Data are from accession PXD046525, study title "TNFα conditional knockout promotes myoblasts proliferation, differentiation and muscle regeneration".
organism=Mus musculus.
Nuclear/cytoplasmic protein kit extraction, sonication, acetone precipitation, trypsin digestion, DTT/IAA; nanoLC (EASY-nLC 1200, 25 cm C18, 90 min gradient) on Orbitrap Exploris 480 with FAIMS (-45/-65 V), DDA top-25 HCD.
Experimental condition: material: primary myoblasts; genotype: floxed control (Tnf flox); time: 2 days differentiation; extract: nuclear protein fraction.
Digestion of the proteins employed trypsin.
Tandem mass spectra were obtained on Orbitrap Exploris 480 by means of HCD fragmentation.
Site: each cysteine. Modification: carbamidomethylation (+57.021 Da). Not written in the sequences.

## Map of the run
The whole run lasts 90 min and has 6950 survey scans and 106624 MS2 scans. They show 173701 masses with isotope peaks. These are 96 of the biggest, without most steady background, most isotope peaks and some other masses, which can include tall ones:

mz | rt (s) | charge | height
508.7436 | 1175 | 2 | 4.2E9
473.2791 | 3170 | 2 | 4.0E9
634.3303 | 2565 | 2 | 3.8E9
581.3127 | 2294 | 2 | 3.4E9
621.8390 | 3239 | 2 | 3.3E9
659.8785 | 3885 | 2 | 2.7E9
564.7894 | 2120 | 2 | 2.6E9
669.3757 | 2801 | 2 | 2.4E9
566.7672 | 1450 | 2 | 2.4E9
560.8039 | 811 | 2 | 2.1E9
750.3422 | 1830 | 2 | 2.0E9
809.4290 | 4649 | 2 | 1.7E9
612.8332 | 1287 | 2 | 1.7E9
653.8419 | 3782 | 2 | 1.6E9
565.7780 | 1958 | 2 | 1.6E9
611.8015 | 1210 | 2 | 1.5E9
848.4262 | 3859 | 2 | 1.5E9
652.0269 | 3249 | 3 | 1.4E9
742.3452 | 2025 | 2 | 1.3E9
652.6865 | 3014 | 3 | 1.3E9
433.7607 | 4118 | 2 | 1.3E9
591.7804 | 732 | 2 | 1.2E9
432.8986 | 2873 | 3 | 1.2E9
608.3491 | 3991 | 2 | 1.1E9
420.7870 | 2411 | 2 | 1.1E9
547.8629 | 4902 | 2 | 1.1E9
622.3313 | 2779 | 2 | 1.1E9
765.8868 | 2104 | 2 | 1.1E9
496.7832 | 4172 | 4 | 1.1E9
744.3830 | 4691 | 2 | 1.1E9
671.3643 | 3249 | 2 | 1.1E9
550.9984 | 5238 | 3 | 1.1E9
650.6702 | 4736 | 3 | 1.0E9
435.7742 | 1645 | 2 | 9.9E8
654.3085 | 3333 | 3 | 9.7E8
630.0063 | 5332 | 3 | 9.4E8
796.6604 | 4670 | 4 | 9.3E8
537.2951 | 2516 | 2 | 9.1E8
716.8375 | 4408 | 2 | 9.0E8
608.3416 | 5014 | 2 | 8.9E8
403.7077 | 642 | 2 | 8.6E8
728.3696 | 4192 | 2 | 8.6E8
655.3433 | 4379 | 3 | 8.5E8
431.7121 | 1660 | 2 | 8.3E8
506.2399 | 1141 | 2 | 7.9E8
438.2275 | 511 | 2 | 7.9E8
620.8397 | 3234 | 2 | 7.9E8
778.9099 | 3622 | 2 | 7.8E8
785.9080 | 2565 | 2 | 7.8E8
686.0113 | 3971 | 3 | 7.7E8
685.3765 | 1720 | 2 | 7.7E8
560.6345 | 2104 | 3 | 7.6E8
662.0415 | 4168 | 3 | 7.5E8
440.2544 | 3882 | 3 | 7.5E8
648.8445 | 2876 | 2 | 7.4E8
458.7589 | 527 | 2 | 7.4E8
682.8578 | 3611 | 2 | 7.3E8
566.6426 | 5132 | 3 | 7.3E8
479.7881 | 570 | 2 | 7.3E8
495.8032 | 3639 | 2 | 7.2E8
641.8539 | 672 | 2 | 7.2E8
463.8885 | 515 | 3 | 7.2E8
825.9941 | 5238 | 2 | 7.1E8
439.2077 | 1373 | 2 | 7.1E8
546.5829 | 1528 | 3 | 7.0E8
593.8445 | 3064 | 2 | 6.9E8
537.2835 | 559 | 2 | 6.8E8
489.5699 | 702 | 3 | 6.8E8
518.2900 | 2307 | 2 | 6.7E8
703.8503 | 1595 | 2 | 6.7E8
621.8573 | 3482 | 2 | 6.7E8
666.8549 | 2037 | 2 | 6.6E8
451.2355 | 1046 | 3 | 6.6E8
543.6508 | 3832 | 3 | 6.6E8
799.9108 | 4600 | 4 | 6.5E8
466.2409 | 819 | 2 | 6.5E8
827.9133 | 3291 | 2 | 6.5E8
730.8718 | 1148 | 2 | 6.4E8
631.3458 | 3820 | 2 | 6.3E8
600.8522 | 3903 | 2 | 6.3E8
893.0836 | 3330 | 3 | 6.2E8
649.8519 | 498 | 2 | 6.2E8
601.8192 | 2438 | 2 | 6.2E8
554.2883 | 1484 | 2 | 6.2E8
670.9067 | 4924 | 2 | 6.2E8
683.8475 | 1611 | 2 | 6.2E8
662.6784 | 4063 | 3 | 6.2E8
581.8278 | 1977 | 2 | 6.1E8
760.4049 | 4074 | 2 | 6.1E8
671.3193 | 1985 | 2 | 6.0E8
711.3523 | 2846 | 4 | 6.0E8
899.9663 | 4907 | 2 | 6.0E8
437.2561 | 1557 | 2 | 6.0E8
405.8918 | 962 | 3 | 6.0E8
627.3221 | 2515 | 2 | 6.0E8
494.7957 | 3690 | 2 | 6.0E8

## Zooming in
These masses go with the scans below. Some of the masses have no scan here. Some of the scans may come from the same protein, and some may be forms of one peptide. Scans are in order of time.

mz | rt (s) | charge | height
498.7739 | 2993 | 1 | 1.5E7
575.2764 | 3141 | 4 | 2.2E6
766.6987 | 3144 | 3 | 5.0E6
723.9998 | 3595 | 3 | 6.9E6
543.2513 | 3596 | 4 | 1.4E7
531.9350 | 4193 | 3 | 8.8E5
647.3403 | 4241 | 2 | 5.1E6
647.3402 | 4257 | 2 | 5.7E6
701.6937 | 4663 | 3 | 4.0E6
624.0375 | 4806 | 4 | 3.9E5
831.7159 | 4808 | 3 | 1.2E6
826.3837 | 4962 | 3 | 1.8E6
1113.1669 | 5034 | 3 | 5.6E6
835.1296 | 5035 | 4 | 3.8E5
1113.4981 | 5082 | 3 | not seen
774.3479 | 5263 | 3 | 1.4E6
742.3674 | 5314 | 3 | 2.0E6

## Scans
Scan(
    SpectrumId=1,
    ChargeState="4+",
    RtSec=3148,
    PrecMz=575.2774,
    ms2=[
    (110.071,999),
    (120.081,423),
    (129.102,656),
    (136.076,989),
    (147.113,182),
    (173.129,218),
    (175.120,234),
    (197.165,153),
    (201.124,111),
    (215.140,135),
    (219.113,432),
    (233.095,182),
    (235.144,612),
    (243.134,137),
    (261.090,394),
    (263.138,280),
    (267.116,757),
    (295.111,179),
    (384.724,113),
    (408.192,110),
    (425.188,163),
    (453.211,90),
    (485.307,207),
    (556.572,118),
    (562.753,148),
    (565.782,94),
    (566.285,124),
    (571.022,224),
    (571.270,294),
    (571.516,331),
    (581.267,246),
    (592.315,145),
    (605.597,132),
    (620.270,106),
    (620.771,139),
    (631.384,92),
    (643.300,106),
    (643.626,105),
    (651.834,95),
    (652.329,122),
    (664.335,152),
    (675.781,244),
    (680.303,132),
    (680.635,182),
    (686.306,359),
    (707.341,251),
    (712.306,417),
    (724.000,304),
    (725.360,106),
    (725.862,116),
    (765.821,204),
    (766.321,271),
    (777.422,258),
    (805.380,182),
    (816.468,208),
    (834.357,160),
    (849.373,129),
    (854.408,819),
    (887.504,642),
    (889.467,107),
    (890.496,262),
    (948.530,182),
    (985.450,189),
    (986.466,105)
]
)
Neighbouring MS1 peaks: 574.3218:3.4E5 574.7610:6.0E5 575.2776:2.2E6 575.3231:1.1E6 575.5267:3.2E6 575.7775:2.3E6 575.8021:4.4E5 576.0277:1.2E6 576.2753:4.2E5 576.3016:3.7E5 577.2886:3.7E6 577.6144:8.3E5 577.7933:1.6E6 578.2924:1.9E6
Peak annotations: y1 +R 175.120, y3 +YD 453.211, y4 +Q 581.267, y5 +M 712.306, y6 +H 849.373, y6++ 425.188, y9++ +GAF 562.753, y10++ +D 620.270, y12++ +YQ 765.821, y13++ +H 834.357, y13+++ 556.572, y14+++ +F 605.597, y15+++ +L 643.300, y16+++ +E 686.306, y17+++ +I 724.000, b5 631.384, b6++ +H 384.724, b11++ 651.834, b12++ +F 725.360, y11-NH3++ 675.781, precursor-NH3++++ 571.022, immonium H 110.071, immonium F 120.081, immonium Y 136.076, precursor-NH3++++ M+1 571.270, precursor-NH3++++ M+2 571.516, y10++ M+1 620.771, b12++ M+1 725.862, y12++ M+1 766.321
Candidate sequences:
1. KIELFHYQDGAFHMQYDR, near certain, 99%
Source protein: Protein disulfide-isomerase A5 (Pdia5, Q921X9)

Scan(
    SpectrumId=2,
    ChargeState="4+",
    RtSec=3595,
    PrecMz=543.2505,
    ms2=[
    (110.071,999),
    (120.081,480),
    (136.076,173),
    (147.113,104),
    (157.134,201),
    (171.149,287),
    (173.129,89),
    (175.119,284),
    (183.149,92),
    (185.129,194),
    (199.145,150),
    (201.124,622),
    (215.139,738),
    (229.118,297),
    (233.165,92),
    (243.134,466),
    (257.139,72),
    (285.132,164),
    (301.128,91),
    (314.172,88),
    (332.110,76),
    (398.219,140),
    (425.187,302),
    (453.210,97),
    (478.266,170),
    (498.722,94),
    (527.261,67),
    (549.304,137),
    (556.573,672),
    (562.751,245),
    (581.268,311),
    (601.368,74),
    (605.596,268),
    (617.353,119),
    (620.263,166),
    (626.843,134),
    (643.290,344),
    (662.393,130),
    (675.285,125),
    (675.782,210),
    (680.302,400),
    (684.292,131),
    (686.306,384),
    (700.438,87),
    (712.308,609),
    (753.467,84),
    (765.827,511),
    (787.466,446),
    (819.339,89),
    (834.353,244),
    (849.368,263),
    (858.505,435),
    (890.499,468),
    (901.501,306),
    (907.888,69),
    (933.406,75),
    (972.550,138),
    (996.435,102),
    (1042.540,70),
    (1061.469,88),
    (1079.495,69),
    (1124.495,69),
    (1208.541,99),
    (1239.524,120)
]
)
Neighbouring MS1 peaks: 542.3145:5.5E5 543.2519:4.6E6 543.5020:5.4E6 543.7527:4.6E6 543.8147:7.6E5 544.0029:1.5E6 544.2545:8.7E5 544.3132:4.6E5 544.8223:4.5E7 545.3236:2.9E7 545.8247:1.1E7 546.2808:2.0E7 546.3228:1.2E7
Relative to scan 1, this peptide measures about 128.11 Da lighter. The peaks in common include scan 1's y9++, y10++, y12++, y13++, y13+++, y14+++, y15+++ and y16+++.
Peak annotations: y1 +R 175.119, y3 +YD 453.210, y4 +Q 581.268, y5 +M 712.308, y6 +H 849.368, y6++ 425.187, y7 +F 996.435, y7++ 498.722, y9 +GA 1124.495, y9++ 562.751, y10 +D 1239.524, y10++ 620.263, y11++ +Q 684.292, y12++ +Y 765.827, y13++ +H 834.353, y13+++ 556.573, y14++ +F 907.888, y14+++ 605.596, y15+++ +L 643.290, y16+++ +E 686.306, b2 +IE 243.134, y11-H2O++ 675.285, y11-NH3++ 675.782, a2 215.139, int. FH-CO 257.139, int. FH 285.132, int. HY 301.128, int. LFH 398.219, int. ELFH 527.261, immonium H 110.071, immonium F 120.081, immonium Y 136.076
Candidate sequences:
1. IELFHYQDGAFHMQYDR, near certain, 99%
Source protein: Protein disulfide-isomerase A5 (Pdia5, Q921X9)
Another precursor seems to contribute: DLASVNNLLK, charge 2, m/z 543.81; its peaks: y1 147.113, b2 229.118, y5 601.368, y6 700.438, y7 787.466, y8 858.505

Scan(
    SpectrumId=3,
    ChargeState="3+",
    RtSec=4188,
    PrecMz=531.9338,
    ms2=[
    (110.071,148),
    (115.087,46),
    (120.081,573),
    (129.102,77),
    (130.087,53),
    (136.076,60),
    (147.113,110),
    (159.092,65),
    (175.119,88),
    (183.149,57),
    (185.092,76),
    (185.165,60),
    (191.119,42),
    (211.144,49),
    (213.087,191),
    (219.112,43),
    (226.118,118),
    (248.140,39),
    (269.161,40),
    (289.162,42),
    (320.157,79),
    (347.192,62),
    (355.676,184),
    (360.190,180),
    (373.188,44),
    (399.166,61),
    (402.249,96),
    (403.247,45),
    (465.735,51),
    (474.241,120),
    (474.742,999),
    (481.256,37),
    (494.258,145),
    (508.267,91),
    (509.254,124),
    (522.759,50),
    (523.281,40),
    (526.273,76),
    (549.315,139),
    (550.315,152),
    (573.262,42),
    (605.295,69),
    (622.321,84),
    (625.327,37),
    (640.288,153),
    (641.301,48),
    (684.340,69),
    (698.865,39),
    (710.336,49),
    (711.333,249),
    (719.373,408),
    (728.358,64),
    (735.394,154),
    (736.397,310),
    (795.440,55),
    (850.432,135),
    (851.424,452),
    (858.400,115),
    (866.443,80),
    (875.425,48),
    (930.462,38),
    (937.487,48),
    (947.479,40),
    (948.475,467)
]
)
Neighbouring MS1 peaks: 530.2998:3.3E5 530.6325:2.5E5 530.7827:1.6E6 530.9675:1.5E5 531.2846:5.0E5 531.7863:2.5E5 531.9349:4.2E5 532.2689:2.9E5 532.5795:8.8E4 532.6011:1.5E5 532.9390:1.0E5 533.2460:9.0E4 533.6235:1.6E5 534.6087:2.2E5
Peak annotations: y1 +K 147.113, y3 +AE 347.192, y4 +F 494.258, y5 +Q 622.321, y6 +P 719.373, y6++ 360.190, y7 +F 866.443, y8 +A 937.487, b4 526.273, b6 +MA 728.358, b7 +F 875.425, y1-H2O 129.102, y1-NH3 130.087, y5-NH3 605.295, b4-H2O 508.267, b4-NH3 509.254, b5-NH3 640.288, b5-H2O++ 320.157, b6-H2O 710.336, b6-NH3 711.333, b6-H2O++ 355.676, b7-NH3 858.400, a2 248.140, int. AF-CO 191.119, int. AF 219.112, int. PQ 226.118, int. FPQ 373.188, immonium H 110.071, immonium F 120.081
Candidate sequences:
1. QFLHMAFPQFAEK, near certain, 99%
Source protein: Ubiquitin carboxyl-terminal hydrolase 14 (Usp14, Q9JMA1)

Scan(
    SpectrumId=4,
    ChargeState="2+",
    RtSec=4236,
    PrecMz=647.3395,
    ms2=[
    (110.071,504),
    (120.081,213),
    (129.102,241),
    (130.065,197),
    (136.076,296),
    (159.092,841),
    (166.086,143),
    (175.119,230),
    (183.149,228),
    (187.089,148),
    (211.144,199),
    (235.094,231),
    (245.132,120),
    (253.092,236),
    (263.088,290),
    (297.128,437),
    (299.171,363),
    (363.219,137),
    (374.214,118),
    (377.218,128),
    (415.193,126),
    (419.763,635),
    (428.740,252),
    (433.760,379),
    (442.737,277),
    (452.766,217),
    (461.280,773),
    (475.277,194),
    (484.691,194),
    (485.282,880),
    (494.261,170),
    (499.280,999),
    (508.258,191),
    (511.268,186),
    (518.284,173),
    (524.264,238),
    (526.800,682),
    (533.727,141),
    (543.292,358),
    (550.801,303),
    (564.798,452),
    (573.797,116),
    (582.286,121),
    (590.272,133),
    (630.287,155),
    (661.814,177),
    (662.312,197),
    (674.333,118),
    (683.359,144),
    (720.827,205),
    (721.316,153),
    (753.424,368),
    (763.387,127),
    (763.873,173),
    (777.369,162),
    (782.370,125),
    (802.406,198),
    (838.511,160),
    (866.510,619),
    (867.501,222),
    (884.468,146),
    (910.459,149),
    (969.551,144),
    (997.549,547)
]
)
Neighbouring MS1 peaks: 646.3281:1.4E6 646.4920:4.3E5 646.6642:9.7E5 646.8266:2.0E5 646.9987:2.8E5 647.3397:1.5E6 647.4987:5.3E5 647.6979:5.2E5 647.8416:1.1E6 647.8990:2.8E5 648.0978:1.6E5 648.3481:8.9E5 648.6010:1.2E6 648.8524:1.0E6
Peak annotations: y1 +F 166.086, y2 +M 297.128, b3 +REE 415.193, b4 +K 543.292, b6 +PL 753.424, b6++ 377.218, b7 +L 866.510, b7++ 433.760, b8 +M 997.549, b8++ 499.280, b9++ +M 564.798, a7 838.511, a8 969.551, immonium F 120.081
Candidate sequences:
1. REEKPLLMMF, near certain, 99%
Source protein: Protein disulfide-isomerase A5 (Pdia5, Q921X9)

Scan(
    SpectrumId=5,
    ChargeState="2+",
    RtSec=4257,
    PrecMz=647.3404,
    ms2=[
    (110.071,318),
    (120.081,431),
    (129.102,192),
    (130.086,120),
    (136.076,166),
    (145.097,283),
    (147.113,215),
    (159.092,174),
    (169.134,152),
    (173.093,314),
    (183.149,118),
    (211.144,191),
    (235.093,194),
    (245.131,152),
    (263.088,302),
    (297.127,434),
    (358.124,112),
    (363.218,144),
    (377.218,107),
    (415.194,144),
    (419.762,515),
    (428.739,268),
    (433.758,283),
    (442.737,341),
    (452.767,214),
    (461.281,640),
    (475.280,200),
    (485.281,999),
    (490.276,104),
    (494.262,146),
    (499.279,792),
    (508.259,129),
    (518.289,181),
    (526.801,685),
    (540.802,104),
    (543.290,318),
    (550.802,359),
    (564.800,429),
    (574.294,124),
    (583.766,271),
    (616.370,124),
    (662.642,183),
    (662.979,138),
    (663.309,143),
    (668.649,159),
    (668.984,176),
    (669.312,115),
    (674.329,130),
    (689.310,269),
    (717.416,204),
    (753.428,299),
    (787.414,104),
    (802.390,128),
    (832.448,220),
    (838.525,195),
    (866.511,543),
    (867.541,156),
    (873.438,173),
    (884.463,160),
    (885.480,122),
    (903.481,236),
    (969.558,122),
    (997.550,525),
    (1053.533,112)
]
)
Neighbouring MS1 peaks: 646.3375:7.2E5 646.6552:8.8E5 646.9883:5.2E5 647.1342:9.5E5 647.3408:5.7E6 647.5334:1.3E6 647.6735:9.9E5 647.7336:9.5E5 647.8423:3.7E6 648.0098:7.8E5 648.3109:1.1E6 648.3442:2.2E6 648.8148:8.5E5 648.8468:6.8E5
The same precursor as scan 4 and at about the same time. Shared peaks include scan 4's b6, b6++, b7, b7++, b8, b8++, b9++ and y2.
Peak annotations: y2 +MF 297.127, b3 +REE 415.194, b4 +K 543.290, b6 +PL 753.428, b6++ 377.218, b7 +L 866.511, b7++ 433.758, b8 +M 997.550, b8++ 499.279, b9++ +M 564.800, b8-H2O++ 490.276, a8 969.558, immonium F 120.081
Candidate sequences:
1. REEKPLLMMF, near certain, 99%
Source protein: Protein disulfide-isomerase A5 (Pdia5, Q921X9)

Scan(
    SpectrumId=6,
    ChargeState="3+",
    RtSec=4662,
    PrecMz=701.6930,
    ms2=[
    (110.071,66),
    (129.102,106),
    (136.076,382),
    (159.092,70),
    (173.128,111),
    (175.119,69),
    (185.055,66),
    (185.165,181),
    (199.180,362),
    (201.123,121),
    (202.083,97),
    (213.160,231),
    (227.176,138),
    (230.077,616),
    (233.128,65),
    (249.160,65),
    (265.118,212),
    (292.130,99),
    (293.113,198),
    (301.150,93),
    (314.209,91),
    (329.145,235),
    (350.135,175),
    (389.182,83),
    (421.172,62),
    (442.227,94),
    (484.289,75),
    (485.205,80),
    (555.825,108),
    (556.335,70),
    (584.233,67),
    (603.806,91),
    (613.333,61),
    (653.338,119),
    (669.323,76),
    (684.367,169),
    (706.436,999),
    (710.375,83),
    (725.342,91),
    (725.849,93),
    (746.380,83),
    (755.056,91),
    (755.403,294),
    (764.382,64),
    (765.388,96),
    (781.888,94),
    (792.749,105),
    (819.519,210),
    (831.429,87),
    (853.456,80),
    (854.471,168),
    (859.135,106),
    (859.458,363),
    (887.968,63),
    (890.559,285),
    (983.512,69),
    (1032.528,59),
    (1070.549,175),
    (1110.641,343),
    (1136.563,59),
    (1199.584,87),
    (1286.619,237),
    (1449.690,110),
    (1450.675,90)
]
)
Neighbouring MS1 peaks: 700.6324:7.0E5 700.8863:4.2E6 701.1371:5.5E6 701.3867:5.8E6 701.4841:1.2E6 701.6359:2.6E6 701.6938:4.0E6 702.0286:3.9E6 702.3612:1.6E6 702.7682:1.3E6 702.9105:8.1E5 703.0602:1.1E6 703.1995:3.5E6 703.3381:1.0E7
Peak annotations: y4 484.289, y5 +E 613.333, y6 +A 684.367, y7 +A 755.403, y8 +V 854.471, y9 +E 983.512, y10 +S 1070.549, y11 +E 1199.584, y12 +S 1286.619, y13 +Y 1449.690, y13++ 725.342, y14++ +L 781.888, y15++ +V 831.429, y16++ +L 887.968, b2 +NN[Deamidated] 230.077, b3 +V 329.145, b4 +L 442.227, y1-H2O 129.102, a2 202.083, a3 301.150, immonium H 110.071, immonium Y 136.076, y13++ M+1 725.849
Candidate sequences:
1. NN[Deamidated]VLVLYSESEVAAESHLK, toss-up, 60%
2. N[Deamidated]NVLVLYSESEVAAESHLK, long shot, 35%
Source protein: Protein disulfide-isomerase A5 (Pdia5, Q921X9)

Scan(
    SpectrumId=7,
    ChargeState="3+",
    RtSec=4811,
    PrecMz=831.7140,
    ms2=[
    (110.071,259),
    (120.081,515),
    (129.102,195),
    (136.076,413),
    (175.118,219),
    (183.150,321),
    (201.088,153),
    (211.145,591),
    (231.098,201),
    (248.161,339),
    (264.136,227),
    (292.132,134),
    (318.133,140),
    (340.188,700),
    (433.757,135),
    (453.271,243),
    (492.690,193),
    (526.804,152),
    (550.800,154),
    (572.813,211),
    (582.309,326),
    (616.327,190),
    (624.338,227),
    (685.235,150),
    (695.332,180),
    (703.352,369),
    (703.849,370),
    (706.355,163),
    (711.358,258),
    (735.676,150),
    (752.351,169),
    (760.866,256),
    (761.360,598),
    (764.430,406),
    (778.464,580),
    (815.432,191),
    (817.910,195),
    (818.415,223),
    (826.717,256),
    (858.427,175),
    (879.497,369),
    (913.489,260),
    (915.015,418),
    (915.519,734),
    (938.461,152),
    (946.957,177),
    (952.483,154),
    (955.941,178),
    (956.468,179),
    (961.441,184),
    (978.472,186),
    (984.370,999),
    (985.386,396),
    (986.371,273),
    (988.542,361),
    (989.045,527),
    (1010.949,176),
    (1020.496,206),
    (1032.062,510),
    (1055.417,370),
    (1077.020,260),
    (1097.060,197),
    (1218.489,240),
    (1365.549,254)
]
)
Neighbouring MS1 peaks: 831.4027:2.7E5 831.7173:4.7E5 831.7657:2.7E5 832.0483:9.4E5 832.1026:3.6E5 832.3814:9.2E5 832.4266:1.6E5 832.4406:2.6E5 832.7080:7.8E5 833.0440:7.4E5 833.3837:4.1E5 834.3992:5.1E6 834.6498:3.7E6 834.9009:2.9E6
Peak annotations: y7 984.370, y7++ 492.690, y8 +A 1055.417, y9 +Y 1218.489, y10 +F 1365.549, b7++ 433.757, b16++ 1020.496, y1-H2O 129.102, b11-NH3++ 711.358, immonium F 120.081, immonium Y 136.076
Candidate sequences:
1. REEKPLLMMFYAPWCSM[Oxidation]CK, very likely, 90%
Source protein: Protein disulfide-isomerase A5 (Pdia5, Q921X9)

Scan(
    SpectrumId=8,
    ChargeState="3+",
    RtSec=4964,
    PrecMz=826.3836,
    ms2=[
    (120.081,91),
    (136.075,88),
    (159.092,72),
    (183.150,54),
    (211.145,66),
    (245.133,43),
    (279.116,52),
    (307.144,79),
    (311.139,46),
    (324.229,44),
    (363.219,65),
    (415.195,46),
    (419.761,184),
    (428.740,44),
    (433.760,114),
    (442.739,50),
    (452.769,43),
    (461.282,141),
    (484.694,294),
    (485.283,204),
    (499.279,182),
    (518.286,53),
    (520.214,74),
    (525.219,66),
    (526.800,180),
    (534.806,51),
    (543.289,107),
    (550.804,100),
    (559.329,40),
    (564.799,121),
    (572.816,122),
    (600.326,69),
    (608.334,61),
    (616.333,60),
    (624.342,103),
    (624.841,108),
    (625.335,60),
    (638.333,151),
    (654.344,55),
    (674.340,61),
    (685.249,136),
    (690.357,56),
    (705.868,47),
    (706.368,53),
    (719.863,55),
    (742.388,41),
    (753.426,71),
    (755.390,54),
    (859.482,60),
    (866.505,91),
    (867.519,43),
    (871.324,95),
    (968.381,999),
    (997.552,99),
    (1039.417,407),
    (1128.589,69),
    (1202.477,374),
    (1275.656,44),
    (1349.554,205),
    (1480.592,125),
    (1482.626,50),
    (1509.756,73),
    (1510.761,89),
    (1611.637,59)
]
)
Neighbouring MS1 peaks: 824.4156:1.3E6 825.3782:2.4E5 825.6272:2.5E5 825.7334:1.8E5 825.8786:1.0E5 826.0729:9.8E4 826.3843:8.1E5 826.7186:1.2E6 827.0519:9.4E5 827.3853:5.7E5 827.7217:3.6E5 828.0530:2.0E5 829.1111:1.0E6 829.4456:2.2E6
Relative to scan 7, this peptide measures about 15.99 Da lighter. Shared peaks include scan 7's b7++. Shifted by that mass, divided by the ion's charge: that scan's y7 to 968.381, y7++ to 484.694, y8 to 1039.417, y9 to 1202.477, y10 to 1349.554.
Peak annotations: y2 +CK 307.144, y4 +SM 525.219, y5 +C 685.249, y6 +W 871.324, y7 +P 968.381, y7++ 484.694, y8 +A 1039.417, y8++ 520.214, y9 +Y 1202.477, y10 +F 1349.554, y11 +M 1480.592, y12 +M 1611.637, b3 +REE 415.195, b4 +K 543.289, b6 +PL 753.426, b7 +L 866.505, b7++ 433.760, b8 +M 997.552, b8++ 499.279, b9 +M 1128.589, b9++ 564.799, b10 +F 1275.656, b10++ 638.333, b11++ +Y 719.863, b12 +A 1509.756, b12++ 755.390, int. PL-CO 183.150, int. PL 211.145, int. LM 245.133, int. MF 279.116, int. FY 311.139, int. PLL 324.229, immonium F 120.081, immonium Y 136.075, immonium W 159.092, b12 M+1 1510.761
Candidate sequences:
1. REEKPLLMMFYAPWCSMCK, near certain, 99%
Source protein: Protein disulfide-isomerase A5 (Pdia5, Q921X9)

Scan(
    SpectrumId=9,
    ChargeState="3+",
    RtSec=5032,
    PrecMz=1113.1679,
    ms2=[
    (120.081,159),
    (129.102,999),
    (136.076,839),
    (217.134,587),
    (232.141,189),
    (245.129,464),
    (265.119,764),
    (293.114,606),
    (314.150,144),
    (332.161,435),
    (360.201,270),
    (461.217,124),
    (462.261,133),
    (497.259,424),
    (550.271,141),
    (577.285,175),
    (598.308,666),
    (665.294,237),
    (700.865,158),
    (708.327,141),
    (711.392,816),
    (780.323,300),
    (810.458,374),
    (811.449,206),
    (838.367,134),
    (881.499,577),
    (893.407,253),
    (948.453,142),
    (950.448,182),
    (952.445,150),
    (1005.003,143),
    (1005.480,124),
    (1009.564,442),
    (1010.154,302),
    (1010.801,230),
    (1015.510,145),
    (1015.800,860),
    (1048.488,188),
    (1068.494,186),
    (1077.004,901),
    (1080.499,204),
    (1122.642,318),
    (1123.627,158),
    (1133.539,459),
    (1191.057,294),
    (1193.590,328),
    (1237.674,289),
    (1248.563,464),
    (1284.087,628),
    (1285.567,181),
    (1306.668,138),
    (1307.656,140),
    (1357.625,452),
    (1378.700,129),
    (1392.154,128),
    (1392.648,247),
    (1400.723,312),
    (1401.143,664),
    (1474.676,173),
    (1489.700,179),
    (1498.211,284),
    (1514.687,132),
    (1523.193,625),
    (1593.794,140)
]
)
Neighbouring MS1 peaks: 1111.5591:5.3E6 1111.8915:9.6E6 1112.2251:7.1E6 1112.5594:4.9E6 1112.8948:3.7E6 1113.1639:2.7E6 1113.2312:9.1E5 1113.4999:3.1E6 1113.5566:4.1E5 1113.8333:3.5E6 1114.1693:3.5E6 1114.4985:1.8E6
Peak annotations: y2 +GR 232.141, y3 +Q 360.201, y4 +H 497.259, y5 +T 598.308, y6 +L 711.392, y7 +V 810.458, y8 +A 881.499, y9 +Q 1009.564, y10 +L 1122.642, y11 +D 1237.674, y12 +Y 1400.723, y12++ 700.865, y18++ 1048.488, y19++ +G 1077.004, y20++ +I 1133.539, y21++ +D 1191.057, y22++ +D 1248.563, y23++ +A 1284.087, y24++ +F 1357.625, y25++ +S 1401.143, y26++ +F 1474.676, y27++ +P 1523.193, y27+++ 1015.800, b2 +YE 293.114, y19-NH3++ 1068.494, y27-NH3++ 1514.687, a2 265.119, int. PF-CO 217.134, int. PF 245.129, int. PFS-H2O 314.150, int. PFS 332.161, int. PFSFA 550.271, int. PFSFAD 665.294, immonium F 120.081, immonium Y 136.076
Candidate sequences:
1. YEPFSFADDIGSNNCGYYDLQAVLTHQGR, near certain, 99%
Source protein: Ubiquitin carboxyl-terminal hydrolase 14 (Usp14, Q9JMA1)

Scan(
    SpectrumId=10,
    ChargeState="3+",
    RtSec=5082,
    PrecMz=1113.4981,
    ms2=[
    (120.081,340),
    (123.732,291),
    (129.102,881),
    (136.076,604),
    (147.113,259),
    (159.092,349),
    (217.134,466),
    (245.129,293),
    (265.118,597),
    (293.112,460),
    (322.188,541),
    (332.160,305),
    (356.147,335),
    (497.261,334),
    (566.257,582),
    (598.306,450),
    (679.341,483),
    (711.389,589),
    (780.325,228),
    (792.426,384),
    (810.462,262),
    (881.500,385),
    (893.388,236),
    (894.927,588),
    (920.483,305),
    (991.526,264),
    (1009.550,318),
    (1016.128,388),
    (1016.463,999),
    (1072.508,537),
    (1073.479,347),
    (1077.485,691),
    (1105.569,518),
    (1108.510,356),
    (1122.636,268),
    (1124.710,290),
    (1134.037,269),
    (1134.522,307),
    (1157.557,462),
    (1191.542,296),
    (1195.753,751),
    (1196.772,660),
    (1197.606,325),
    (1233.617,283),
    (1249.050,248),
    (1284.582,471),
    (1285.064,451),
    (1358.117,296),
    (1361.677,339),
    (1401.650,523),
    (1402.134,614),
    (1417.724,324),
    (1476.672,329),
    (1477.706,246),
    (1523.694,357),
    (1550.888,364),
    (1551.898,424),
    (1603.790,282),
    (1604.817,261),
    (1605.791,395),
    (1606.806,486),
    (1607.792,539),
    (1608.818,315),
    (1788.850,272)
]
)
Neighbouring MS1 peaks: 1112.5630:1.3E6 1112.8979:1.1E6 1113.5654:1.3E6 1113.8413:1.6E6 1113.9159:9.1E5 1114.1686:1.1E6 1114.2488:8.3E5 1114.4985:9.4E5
Against scan 9, the neutral mass is about 0.99 Da heavier. The peaks in common include scan 9's b2, y4, y5, y6, y7, y8, y9 and y10. Moved by the same mass, divided by the ion's charge: scan 9's y19++ to 1077.485, y20++ to 1134.037, y21++ to 1191.542, y22++ to 1249.050, y23++ to 1284.582.
Peak annotations: y4 497.261, y5 +T 598.306, y6 +L 711.389, y7 +V 810.462, y8 +A 881.500, y9 +Q 1009.550, y10 +L 1122.636, y19++ 1077.485, y20++ +I 1134.037, y21++ +D 1191.542, y22++ +D 1249.050, y23++ +A 1284.582, y24++ +F 1358.117, y25++ +S 1401.650, y27++ +PF 1523.694, y27+++ 1016.128, b2 +YE 293.112, y9-H2O 991.526, y14-NH3 1603.790, a2 265.118, int. PFS 332.160, immonium F 120.081, immonium Y 136.076, y27+++ M+1 1016.463
Candidate sequences:
1. YEPFSFADDIGSN[Deamidated]NCGYYDLQAVLTHQGR, toss-up, 50%
2. YEPFSFADDIGSNN[Deamidated]CGYYDLQAVLTHQGR, toss-up, 45%
Source protein: Ubiquitin carboxyl-terminal hydrolase 14 (Usp14, Q9JMA1)

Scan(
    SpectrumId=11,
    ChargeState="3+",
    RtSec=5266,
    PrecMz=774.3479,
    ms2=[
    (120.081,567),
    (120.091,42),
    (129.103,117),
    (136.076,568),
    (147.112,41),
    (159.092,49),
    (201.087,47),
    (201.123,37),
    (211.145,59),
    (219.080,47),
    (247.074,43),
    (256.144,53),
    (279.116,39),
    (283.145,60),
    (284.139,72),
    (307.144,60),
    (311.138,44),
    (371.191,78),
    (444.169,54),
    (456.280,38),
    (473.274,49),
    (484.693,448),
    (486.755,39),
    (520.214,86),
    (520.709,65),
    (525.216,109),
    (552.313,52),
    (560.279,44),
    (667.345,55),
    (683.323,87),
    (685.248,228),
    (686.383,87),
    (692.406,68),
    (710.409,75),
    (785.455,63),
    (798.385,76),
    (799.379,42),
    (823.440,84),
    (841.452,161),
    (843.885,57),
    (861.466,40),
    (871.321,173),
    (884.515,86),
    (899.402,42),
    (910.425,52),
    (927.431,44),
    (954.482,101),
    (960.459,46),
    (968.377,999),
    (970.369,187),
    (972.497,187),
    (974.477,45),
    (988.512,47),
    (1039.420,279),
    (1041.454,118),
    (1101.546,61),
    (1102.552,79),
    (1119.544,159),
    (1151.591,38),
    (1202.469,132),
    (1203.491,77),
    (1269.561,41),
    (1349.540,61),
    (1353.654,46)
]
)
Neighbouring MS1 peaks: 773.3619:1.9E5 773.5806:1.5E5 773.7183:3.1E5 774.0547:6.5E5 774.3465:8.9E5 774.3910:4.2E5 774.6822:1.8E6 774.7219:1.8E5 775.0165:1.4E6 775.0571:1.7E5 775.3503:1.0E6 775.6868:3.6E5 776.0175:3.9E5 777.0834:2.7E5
Compared with scan 8, the neutral mass is about 156.11 Da lighter. Shared peaks include that scan's y5, y6, y7, y7++, y8, y8++, y9 and y10. Shifted by that mass, divided by the ion's charge: scan 8's b7 to 710.409 (b6 here), b8 to 841.452 (b7 here), b9 to 972.497 (b8 here), b9++ to 486.755 (b8++ here), b10 to 1119.544 (b9 here).
Peak annotations: y1 +K 147.112, y2 +C 307.144, y4 +SM 525.216, y5 +C 685.248, y6 +W 871.321, y7 +P 968.377, y7++ 484.693, y8 +A 1039.420, y8++ 520.214, y9 +Y 1202.469, y10 +F 1349.540, b6 710.409, b7 +M 841.452, b8 +M 972.497, b8++ 486.755, b9 +F 1119.544, b9++ 560.279, b11 +YA 1353.654, y1-H2O 129.103, b6-H2O 692.406, b7-H2O 823.440, b8-H2O 954.482, b9-H2O 1101.546, b9-NH3 1102.552, int. PL 211.145, int. SM 219.080, int. PW-CO 256.144, int. MF 279.116, int. FY-CO 283.145, int. PW 284.139, int. FY 311.138, int. PWC 444.169, immonium F 120.081, immonium Y 136.076, immonium W 159.092
Candidate sequences:
1. EEKPLLMMFYAPWCSMCK, near certain, 99%
Source protein: Protein disulfide-isomerase A5 (Pdia5, Q921X9)
Another precursor seems to contribute: GHFEAFGTLTDCVVVVNPQTK, charge 3, m/z 773.72; its peaks: y4 473.274, y6 686.383, y7 785.455, y8 884.515, b9 960.459

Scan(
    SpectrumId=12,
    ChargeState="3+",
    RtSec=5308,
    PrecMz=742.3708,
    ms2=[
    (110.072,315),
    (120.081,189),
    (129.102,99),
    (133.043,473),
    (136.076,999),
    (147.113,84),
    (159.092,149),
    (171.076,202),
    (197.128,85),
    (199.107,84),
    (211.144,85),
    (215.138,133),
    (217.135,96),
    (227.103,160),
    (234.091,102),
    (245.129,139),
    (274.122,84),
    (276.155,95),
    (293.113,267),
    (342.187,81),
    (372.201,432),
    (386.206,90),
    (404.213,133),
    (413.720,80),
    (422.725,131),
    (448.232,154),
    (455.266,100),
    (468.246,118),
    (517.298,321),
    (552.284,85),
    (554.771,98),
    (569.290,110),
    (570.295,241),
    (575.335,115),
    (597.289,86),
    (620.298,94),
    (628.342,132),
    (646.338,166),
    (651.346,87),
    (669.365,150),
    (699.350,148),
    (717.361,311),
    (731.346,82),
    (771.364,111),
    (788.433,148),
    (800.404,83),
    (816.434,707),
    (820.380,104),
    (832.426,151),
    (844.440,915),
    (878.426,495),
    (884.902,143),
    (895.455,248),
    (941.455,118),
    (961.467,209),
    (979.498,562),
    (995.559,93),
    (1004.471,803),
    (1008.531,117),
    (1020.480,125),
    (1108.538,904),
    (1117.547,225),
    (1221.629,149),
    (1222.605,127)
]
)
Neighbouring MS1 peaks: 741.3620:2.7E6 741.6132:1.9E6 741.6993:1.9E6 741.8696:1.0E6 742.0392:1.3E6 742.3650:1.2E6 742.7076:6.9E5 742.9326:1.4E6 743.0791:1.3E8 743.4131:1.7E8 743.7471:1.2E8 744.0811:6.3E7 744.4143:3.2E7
Peak annotations: y1 +K 147.113, y2 +E 276.155, y3 +Q 404.213, y4 +L 517.298, y5 +E 646.338, y6++ +P 372.201, y7 +T 844.440, y7++ 422.725, y8 +C 1004.471, y9 +L 1117.547, b2 +FP 245.129, b6 717.361, b7 +V 816.434, b8 +Y 979.498, b9 +E 1108.538, b10 +L 1221.629, y1-H2O 129.102, y3-H2O 386.206, y7-H2O++ 413.720, b6-H2O 699.350, a2 217.135, a7 788.433, int. TP 199.107, int. PL 211.144, int. PE 227.103, int. LC 274.122, int. YE 293.113, int. PLM 342.187, int. PLML 455.266, int. PELQ 468.246, int. PLMLD 570.295, int. PELQE 597.289, int. PLMLDV 669.365, immonium F 120.081, immonium C(cam) 133.043, immonium Y 136.076
Candidate sequences:
1. FPLMLDVYELCTPELQEK, near certain, 99%
Source protein: Ubiquitin carboxyl-terminal hydrolase 14 (Usp14, Q9JMA1)

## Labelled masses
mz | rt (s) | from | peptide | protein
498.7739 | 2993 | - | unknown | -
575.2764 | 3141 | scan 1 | KIELFHYQDGAFHMQYDR | Pdia5
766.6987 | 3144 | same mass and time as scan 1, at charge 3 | KIELFHYQDGAFHMQYDR | Pdia5
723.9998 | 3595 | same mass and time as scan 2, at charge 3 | IELFHYQDGAFHMQYDR | Pdia5
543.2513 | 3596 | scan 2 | IELFHYQDGAFHMQYDR | Pdia5
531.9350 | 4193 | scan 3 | QFLHMAFPQFAEK | Usp14
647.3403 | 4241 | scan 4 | REEKPLLMMF | Pdia5
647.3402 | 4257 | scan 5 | REEKPLLMMF | Pdia5
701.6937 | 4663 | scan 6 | NN[Deamidated]VLVLYSESEVAAESHLK (site uncertain) | Pdia5
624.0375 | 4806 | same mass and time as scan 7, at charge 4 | REEKPLLMMFYAPWCSM[Oxidation]CK | Pdia5
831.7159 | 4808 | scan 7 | REEKPLLMMFYAPWCSM[Oxidation]CK | Pdia5
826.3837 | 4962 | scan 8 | REEKPLLMMFYAPWCSMCK | Pdia5
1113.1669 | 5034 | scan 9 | YEPFSFADDIGSNNCGYYDLQAVLTHQGR | Usp14
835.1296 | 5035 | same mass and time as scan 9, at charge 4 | YEPFSFADDIGSNNCGYYDLQAVLTHQGR | Usp14
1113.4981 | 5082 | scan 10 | YEPFSFADDIGSN[Deamidated]NCGYYDLQAVLTHQGR (site uncertain) | Usp14
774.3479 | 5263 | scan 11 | EEKPLLMMFYAPWCSMCK | Pdia5
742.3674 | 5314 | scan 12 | FPLMLDVYELCTPELQEK | Usp14

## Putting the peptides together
- Scans 1, 2, 4, 5, 6, 7, 8 and 11: 6 peptides of Protein disulfide-isomerase A5 (Pdia5, Q921X9). These scans cover residues 45-63, 105-122 and 166-184 of its 517 residues.
- Scans 3, 9, 10 and 12: 3 peptides of Ubiquitin carboxyl-terminal hydrolase 14 (Usp14, Q9JMA1). These scans cover residues 177-189, 349-366 and 400-428 of its 493 residues.